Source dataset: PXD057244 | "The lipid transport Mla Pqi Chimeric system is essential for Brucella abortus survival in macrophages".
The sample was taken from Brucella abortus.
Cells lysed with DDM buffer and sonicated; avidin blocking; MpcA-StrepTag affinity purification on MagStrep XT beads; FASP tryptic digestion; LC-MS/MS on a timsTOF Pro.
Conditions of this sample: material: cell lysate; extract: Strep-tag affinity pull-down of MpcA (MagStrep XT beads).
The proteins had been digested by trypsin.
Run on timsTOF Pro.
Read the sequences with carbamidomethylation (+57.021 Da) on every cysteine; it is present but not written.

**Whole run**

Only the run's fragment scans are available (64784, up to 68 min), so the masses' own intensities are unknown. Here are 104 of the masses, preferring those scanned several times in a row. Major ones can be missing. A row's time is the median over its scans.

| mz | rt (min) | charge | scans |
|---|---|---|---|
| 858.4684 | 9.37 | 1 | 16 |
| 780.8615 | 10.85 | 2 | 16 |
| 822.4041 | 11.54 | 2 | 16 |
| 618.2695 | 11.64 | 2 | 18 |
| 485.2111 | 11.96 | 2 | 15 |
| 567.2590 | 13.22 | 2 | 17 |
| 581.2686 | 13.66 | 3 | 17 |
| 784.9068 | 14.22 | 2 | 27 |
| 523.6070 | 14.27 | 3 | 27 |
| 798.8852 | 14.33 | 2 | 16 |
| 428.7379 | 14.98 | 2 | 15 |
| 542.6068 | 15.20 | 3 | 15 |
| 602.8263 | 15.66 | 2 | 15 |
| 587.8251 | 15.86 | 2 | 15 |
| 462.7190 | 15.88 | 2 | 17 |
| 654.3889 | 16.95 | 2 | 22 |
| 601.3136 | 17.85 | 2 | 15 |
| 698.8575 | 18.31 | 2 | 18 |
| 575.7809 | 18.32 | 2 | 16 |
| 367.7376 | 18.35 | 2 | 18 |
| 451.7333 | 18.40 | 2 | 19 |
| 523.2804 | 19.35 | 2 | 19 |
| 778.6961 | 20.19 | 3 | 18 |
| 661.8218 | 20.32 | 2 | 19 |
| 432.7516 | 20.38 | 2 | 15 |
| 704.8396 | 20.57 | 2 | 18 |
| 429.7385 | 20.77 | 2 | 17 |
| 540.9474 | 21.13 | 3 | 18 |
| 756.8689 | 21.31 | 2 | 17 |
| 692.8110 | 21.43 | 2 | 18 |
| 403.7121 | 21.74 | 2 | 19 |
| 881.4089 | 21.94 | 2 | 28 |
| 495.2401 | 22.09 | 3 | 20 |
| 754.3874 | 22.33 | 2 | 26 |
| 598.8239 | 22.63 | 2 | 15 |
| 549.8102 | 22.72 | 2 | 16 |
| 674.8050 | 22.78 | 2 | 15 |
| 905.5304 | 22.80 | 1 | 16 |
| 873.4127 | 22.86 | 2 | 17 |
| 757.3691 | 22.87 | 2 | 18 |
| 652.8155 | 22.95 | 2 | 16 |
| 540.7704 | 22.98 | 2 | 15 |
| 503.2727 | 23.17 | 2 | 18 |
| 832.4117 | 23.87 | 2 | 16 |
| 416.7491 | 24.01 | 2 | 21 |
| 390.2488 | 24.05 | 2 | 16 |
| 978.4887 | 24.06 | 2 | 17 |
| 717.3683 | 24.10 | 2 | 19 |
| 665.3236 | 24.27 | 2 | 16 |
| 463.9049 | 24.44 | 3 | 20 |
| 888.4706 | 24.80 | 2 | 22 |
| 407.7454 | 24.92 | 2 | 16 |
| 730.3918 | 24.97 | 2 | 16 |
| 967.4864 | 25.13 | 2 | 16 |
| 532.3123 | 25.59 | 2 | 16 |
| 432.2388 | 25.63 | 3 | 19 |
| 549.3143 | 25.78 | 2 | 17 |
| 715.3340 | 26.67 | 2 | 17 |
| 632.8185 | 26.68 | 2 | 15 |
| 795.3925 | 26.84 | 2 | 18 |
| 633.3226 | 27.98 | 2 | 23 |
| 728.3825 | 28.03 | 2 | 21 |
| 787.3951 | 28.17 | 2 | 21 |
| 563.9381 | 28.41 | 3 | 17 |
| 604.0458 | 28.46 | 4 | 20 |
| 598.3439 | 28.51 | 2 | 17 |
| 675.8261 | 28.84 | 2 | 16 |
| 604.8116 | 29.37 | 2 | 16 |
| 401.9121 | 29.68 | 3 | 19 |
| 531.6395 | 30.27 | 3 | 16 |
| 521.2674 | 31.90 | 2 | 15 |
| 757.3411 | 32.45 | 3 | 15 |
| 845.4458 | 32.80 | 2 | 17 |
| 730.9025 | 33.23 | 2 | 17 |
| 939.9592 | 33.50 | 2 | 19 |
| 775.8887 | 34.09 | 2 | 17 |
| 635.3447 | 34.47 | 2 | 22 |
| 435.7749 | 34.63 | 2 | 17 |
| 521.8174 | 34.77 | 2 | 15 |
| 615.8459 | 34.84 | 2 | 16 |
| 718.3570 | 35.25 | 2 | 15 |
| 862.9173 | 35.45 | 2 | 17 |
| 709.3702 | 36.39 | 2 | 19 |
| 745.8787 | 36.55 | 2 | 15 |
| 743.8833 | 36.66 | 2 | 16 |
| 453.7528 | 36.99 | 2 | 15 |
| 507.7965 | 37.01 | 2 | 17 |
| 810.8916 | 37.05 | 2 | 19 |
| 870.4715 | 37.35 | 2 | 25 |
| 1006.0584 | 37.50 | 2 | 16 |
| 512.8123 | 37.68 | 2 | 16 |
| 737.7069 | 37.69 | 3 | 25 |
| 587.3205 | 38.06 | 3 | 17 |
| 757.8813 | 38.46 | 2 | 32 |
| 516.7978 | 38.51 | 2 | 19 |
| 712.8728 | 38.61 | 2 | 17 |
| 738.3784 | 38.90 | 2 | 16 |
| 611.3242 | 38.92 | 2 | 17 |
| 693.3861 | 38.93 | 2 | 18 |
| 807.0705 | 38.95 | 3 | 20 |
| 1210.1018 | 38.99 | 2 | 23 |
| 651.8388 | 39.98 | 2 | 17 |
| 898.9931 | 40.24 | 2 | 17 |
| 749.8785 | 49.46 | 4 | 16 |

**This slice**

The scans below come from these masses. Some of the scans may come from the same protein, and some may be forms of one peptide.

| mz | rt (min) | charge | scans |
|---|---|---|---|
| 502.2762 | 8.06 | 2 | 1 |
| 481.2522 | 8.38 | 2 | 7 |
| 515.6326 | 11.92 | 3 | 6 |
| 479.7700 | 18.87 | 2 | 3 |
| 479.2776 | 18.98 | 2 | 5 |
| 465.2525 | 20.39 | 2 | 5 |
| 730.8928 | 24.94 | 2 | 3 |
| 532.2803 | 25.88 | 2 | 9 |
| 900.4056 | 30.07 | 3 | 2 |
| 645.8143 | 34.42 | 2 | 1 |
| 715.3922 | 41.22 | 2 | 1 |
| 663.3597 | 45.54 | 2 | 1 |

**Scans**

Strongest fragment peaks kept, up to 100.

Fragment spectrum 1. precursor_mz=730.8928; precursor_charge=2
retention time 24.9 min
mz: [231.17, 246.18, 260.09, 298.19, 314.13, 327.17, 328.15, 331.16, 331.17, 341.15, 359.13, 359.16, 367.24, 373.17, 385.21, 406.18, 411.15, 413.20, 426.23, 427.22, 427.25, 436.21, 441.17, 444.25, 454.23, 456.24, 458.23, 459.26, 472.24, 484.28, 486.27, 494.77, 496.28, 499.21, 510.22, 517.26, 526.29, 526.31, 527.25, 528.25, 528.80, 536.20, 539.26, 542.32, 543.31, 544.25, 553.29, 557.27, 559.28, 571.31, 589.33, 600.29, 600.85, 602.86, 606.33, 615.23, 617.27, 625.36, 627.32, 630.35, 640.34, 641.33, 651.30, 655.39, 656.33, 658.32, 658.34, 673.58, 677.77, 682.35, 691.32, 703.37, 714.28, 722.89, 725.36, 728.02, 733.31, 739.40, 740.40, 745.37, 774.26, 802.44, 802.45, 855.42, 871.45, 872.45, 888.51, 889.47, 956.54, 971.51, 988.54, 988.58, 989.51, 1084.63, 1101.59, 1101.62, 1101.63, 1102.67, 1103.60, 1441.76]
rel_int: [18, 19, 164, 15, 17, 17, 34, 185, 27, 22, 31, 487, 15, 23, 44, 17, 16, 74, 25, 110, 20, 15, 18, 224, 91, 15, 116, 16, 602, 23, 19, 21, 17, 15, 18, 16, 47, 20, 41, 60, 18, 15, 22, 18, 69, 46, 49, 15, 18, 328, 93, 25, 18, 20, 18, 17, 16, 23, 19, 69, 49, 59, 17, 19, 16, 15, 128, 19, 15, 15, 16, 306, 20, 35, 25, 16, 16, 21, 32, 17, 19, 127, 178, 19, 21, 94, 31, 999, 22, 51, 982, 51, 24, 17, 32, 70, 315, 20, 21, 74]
ID: unidentified
A peptide near this m/z would explain some peaks: SGDVIVSVNNQTVK, 2+, precursor 730.39. Ions: b3 (260.09) | b4 (359.16) | b5 (472.24) | b6 (571.31) | y5 (589.33) | b7 (658.34) | y6 (703.37) | y7 (802.44) | b9 (871.45) | y8 (889.47) | y9 (988.54) | y10 (1101.63)

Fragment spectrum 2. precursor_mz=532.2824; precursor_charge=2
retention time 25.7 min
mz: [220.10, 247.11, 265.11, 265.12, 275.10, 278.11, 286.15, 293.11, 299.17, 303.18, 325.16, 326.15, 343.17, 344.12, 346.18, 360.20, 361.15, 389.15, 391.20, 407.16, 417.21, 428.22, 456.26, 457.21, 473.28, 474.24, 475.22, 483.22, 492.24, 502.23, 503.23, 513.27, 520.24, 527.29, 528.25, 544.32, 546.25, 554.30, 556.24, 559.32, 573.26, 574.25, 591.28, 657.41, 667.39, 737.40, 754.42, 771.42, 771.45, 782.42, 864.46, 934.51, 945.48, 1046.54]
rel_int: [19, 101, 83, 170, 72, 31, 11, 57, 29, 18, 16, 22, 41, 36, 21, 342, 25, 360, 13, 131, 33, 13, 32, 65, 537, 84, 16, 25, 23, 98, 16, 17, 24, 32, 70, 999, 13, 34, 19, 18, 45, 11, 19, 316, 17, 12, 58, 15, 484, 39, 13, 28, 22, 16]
ID: EYNLALGQR (prob. 99%)
Labelled peaks: y2 (303.18) | y3 (360.20) | y4 (473.28) | y5 (544.32) | y6 (657.41) | y7 (771.45) | y8 (934.51) | b2 (293.11) | b3 (407.16) | b4 (520.24) | b5 (591.28) | y2-NH3 (286.15) | y3-NH3 (343.17) | y4-NH3 (456.26) | y5-NH3 (527.29) | y7-NH3 (754.42) | b2-H2O (275.10) | b3-H2O (389.15) | b4-H2O (502.23) | b5-H2O (573.26) | b5-NH3 (574.25) | a2 (265.12) | a4 (492.24) | YN internal (278.11) | NLA internal (299.17) | YNL internal (391.20)

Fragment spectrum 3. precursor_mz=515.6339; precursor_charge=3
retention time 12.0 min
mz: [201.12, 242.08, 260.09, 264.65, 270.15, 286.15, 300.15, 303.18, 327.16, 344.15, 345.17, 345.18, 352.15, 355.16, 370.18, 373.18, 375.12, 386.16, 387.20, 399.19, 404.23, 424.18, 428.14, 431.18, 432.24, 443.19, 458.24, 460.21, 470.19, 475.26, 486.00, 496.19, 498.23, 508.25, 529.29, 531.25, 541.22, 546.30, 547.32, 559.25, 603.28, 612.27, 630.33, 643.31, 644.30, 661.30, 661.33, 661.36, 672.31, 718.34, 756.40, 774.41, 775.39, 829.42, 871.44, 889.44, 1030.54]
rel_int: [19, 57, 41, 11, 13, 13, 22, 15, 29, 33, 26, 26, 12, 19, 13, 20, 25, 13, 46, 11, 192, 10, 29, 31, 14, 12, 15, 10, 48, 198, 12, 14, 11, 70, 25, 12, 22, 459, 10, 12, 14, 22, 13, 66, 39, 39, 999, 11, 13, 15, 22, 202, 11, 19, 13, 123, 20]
ID: none found

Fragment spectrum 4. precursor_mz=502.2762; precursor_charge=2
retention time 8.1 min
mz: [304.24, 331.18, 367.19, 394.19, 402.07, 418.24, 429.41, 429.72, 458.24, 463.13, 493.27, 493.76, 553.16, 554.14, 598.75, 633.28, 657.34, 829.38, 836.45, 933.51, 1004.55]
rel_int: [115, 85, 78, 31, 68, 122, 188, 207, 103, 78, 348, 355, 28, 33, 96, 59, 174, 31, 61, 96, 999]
ID: unassigned

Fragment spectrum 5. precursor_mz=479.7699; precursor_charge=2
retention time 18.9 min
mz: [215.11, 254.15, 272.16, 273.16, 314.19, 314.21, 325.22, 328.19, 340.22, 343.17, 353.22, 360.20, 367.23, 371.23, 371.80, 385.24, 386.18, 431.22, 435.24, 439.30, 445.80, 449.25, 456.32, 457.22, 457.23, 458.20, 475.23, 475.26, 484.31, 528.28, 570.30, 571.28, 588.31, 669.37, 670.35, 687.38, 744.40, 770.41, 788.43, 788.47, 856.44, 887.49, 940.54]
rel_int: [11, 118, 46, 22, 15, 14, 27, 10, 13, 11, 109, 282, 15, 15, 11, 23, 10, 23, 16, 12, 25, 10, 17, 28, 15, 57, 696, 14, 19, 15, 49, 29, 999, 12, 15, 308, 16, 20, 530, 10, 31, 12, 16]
ID: AVTVLN[+0.9840]GAGR (prob. 99%)
Labelled peaks: y4 (360.20) | y5 (475.23) | y6 (588.31) | y7 (687.38) | y8 (788.43) | y9 (887.49) | b3 (272.16) | b4 (371.23) | b5 (484.31) | y2-NH3 (215.11) | y4-NH3 (343.17) | y5-NH3 (458.20) | y6-NH3 (571.28) | y7-NH3 (670.35) | y8-H2O (770.41) | y9-H2O²⁺ (435.24) | b3-H2O (254.15) | b4-H2O (353.22) | a5 (456.32) | TVL internal (314.21) | VLN[+0.9840] internal (328.19)

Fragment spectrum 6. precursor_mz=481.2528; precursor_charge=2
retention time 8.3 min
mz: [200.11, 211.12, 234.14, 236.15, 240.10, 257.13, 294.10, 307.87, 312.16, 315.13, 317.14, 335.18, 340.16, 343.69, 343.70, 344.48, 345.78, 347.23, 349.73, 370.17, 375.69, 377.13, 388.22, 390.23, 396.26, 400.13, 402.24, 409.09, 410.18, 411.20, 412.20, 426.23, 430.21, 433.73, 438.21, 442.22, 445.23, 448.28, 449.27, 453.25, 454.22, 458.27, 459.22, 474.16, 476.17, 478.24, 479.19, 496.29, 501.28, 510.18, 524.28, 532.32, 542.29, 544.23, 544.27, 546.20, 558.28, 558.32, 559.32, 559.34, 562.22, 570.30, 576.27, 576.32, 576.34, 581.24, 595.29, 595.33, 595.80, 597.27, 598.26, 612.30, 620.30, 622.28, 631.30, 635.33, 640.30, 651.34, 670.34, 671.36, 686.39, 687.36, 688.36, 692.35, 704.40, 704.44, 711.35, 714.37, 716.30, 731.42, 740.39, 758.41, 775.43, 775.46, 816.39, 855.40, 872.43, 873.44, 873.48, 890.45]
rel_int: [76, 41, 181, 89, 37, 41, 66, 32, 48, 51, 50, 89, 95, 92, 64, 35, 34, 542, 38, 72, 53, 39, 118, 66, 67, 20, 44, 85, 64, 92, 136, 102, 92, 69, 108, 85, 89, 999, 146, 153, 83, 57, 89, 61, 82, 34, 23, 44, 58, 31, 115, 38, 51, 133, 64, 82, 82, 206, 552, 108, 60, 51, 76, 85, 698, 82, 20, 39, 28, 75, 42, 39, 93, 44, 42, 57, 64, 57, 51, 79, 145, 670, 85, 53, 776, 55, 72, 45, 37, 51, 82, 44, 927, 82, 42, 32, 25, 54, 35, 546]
ID: ADAQQTLSK (prob. 99%)
Labelled peaks: y2 (234.14) | y3 (347.23) | y4 (448.28) | y5 (576.34) | y6 (704.40) | y7 (775.43) | y7²⁺ (388.22) | y8 (890.45) | y6-NH3 (687.36) | y6-H2O²⁺ (343.70) | y7-NH3 (758.41) | y8-NH3 (873.44) | b3-H2O (240.10) | b6-H2O (597.27) | DAQ internal (315.13)

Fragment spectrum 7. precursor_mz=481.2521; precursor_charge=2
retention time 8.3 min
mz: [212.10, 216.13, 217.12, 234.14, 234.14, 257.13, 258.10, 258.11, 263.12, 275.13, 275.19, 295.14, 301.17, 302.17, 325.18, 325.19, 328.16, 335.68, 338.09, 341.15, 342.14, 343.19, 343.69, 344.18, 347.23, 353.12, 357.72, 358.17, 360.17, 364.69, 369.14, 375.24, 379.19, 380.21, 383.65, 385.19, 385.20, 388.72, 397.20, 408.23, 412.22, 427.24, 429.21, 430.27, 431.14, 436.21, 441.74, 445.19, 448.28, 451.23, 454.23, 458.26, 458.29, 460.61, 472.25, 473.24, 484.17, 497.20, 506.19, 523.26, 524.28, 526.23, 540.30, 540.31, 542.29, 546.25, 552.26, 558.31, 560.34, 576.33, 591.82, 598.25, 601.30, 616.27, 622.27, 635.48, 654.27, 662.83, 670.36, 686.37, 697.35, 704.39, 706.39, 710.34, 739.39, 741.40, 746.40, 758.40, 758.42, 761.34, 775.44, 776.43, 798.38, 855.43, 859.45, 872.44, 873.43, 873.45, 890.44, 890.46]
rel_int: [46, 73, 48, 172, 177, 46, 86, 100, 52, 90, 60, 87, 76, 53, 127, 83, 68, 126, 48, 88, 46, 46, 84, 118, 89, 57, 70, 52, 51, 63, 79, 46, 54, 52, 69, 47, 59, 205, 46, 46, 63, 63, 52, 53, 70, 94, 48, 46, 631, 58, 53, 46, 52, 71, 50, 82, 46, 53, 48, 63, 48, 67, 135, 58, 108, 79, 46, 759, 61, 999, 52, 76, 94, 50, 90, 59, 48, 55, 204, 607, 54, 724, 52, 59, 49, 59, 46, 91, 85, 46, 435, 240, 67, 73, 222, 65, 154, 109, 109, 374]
Same precursor as scan 6 and at about the same time. Recurring here: that scan's y2, y3, y4, y5, y6, y7 and y8.
ID: ADAQQTLSK (prob. 99%)
Labelled peaks: y2 (234.14) | y3 (347.23) | y4 (448.28) | y5 (576.33) | y6 (704.39) | y7 (775.44) | y8 (890.46) | b3 (258.11) | y2-H2O (216.13) | y2-NH3 (217.12) | y4-H2O (430.27) | y6-H2O²⁺ (343.69) | y6-NH3²⁺ (344.18) | y7-NH3 (758.40) | y8-H2O (872.44) | y8-NH3 (873.43) | b4-NH3 (369.14) | b5-NH3 (497.20) | b6-NH3 (598.25) | b7-H2O (710.34) | b8-NH3 (798.38) | precursor-H2O²⁺ (472.25) | TLS internal (302.17) | QQT internal (358.17) | AQQT internal (429.21)

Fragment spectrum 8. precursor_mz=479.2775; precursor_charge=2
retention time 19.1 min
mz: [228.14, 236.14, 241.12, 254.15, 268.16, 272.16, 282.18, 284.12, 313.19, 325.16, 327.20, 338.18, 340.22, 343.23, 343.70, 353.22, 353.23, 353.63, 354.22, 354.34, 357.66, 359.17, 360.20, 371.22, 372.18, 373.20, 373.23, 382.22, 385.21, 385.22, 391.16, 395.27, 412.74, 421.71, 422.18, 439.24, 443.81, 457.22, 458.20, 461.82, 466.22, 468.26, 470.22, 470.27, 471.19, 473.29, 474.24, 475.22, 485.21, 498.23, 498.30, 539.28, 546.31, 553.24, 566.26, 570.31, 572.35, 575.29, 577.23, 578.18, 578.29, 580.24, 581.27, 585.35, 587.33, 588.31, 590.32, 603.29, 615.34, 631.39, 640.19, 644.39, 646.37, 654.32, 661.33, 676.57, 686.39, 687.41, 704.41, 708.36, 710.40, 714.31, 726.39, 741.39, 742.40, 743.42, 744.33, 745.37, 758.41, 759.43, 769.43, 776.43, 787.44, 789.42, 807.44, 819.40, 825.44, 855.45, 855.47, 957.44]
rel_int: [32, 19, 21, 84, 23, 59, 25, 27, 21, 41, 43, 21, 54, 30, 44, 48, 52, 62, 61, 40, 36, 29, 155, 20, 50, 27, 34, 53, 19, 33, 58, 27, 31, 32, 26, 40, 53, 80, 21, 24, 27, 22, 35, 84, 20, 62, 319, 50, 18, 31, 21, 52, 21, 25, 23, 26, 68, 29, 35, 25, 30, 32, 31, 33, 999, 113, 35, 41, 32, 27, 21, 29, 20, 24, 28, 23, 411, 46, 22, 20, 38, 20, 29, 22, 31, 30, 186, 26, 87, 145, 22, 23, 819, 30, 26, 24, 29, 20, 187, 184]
Against scan 5, the neutral mass is about 0.98 Da lighter. Shared peaks include that scan's b3 and y4. Shifted by that mass: scan 5's y5 to 474.24, y6 to 587.33, y7 to 686.39, y8 to 787.44.
ID: AVTVLNGAGR (prob. 99%)
Labelled peaks: y4 (360.20) | y5 (474.24) | y6 (587.33) | y7 (686.39) | y7²⁺ (343.70) | y8 (787.44) | b3 (272.16) | y5-NH3 (457.22) | y8-H2O (769.43) | b3-H2O (254.15) | b4-H2O (353.22) | precursor-H2O²⁺ (470.27) | VLN internal (327.20)

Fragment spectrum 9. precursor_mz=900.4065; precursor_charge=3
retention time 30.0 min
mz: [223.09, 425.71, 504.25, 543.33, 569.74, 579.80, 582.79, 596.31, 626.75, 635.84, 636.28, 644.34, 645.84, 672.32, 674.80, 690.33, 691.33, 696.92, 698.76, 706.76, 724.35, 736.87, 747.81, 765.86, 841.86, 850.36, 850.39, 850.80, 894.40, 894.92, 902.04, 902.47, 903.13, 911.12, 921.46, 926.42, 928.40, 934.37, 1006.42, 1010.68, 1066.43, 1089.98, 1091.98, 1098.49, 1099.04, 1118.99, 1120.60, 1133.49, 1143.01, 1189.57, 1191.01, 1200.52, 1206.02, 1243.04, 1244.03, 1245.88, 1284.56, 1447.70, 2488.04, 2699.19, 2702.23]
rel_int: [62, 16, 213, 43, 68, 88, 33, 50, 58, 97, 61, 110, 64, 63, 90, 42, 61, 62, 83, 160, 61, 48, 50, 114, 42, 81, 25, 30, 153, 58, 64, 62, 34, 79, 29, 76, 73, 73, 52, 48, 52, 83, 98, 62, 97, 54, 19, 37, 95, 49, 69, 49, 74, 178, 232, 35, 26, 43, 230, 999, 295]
ID: TISYGNERPVAVCDADTCWSQNR (prob. 90%)
Labelled peaks: y4 (504.25) | y5 (690.33) | y6 (850.36) | y8 (1066.43) | y10²⁺ (626.75) | y11²⁺ (706.76) | y21²⁺ (1243.04) | b12²⁺ (644.34) | b13 (1447.70) | b13²⁺ (724.35) | b19²⁺ (1098.49) | b21²⁺ (1206.02) | y5-H2O (672.32) | y7-NH3 (934.37) | y20-NH3²⁺ (1191.01) | b12-NH3²⁺ (635.84) | b19-NH3²⁺ (1089.98) | b20-NH3²⁺ (1133.49) | precursor-H2O³⁺ (894.40) | precursor (2699.19)

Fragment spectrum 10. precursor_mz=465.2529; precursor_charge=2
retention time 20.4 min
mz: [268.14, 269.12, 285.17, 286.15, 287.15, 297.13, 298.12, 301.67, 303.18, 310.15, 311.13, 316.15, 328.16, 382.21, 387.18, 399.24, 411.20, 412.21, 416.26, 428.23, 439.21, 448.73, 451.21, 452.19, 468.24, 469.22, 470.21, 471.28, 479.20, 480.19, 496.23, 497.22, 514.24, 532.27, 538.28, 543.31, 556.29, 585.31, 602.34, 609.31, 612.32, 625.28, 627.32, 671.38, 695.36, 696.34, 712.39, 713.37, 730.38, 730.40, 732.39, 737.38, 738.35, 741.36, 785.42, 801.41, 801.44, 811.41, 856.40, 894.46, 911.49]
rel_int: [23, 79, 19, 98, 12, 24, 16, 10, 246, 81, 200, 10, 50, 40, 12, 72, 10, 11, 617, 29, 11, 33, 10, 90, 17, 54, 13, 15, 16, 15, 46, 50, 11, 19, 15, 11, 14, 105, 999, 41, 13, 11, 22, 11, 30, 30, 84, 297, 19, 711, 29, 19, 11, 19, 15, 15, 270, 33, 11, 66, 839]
ID: QAQWLQR (prob. 99%)
Labelled peaks: y2 (303.18) | y3 (416.26) | y4 (602.34) | y4²⁺ (301.67) | y5 (730.40) | y6 (801.44) | b3 (328.16) | b4 (514.24) | b5 (627.32) | y2-H2O (285.17) | y2-NH3 (286.15) | y3-NH3 (399.24) | y4-NH3 (585.31) | y5-NH3 (713.37) | b3-H2O (310.15) | b3-NH3 (311.13) | b4-H2O (496.23) | b4-NH3 (497.22) | b5-H2O (609.31) | b6-H2O (737.38) | QWL internal (428.23) | QWLQ internal (556.29)

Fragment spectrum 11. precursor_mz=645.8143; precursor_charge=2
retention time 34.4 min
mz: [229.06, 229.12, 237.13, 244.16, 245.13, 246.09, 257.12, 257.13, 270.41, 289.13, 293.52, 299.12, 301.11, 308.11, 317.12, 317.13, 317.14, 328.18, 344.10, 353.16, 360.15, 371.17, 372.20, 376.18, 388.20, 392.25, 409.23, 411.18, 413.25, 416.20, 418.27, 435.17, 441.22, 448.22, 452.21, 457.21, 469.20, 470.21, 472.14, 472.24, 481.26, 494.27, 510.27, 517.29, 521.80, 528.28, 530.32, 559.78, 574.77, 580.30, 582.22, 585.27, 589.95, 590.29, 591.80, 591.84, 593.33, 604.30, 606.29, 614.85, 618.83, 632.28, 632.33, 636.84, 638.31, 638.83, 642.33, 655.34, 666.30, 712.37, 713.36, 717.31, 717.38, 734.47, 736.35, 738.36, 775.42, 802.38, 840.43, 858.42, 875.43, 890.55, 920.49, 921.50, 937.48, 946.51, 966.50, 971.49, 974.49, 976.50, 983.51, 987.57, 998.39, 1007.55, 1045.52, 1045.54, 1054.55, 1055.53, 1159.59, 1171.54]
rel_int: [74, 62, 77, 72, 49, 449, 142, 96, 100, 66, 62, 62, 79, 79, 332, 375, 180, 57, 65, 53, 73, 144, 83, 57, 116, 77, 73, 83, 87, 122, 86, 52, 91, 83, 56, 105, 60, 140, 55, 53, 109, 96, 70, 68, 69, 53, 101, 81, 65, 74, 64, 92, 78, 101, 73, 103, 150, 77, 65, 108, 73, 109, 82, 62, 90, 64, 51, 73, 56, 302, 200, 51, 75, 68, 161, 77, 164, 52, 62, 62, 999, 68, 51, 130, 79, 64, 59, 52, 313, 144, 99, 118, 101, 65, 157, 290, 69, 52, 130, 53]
ID: MNAVYGTYFPK (prob. 99%)
Labelled peaks: y5 (655.34) | y5²⁺ (328.18) | y6 (712.37) | y7 (875.43) | y8 (974.49) | y9 (1045.54) | y10 (1159.59) | y10²⁺ (580.30) | b2 (246.09) | b3 (317.13) | b4 (416.20) | y5-NH3 (638.31) | b2-NH3 (229.06) | b3-H2O (299.12) | a3 (289.13) | NAVY internal (448.22)

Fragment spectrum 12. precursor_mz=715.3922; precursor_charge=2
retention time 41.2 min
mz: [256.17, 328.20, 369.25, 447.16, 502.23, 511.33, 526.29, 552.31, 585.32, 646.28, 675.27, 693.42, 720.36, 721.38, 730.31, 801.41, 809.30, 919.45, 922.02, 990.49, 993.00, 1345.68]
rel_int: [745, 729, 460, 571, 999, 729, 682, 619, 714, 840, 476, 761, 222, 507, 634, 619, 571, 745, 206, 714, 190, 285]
ID: AALALAGAAMEDVVK (prob. 90%)
Labelled peaks: y6 (720.36) | y9 (919.45) | y10 (990.49) | b3 (256.17) | b6 (511.33) | ALAL internal (369.25) | AMED internal (447.16)

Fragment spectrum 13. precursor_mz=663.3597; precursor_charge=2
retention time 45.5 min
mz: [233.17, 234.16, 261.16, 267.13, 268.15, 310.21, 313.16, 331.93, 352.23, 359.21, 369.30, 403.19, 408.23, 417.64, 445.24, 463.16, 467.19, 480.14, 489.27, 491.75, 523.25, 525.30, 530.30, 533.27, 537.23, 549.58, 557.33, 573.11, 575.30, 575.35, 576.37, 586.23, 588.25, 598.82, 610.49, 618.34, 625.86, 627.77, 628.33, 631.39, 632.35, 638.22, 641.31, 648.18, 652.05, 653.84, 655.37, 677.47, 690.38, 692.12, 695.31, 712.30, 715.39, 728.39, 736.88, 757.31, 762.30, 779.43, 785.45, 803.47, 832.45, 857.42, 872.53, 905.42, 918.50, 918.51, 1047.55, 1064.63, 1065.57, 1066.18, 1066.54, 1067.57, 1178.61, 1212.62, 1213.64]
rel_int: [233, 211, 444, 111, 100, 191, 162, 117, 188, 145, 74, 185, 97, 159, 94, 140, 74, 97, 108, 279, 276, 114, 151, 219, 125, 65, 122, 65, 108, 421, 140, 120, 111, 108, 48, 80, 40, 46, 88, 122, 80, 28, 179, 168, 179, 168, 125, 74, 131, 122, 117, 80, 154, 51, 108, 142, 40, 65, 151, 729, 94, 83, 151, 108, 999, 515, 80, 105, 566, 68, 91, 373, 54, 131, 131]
ID: IFFDLDSSLIR (prob. 99%)
Labelled peaks: y5 (575.35) | y6 (690.38) | y7 (803.47) | y8 (918.50) | y9 (1065.57) | y9²⁺ (533.27) | y10 (1212.62) | b2 (261.16) | b3 (408.23) | b4 (523.25) | y5-H2O (557.33) | y7-H2O (785.45) | y9-H2O (1047.55) | b5-H2O (618.34) | a2 (233.17)

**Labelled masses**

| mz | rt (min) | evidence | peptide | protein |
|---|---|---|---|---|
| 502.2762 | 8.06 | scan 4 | unknown | - |
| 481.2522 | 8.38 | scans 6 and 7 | ADAQQTLSK | pal |
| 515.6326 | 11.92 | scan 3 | unknown | - |
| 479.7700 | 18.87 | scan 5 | AVTVLN[+0.9840]GAGR | pal |
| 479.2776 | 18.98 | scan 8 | AVTVLNGAGR | pal |
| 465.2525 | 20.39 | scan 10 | QAQWLQR | pal |
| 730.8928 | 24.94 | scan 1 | unknown | - |
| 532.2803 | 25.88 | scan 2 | EYNLALGQR | pal |
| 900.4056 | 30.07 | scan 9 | TISYGNERPVAVCDADTCWSQNR | pal |
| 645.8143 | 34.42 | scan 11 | MNAVYGTYFPK | Endoribonuclease L-PSP (Q578N1) |
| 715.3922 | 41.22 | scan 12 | AALALAGAAMEDVVK | Endoribonuclease L-PSP (Q578N1) |
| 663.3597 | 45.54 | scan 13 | IFFDLDSSLIR | pal |

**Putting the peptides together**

- Scans 2, 5, 6, 7, 8, 9, 10 and 13: 6 peptides of Peptidoglycan-associated lipoprotein (pal, P0A3S9). These scans cover residues 61-87, 106-114, 135-157 and 159-168 of its 168 residues.
- Scans 11 and 12: 2 peptides of Endoribonuclease L-PSP (BruAb2_0481, Q578N1). These scans cover residues 56-70 and 84-94 of its 123 residues.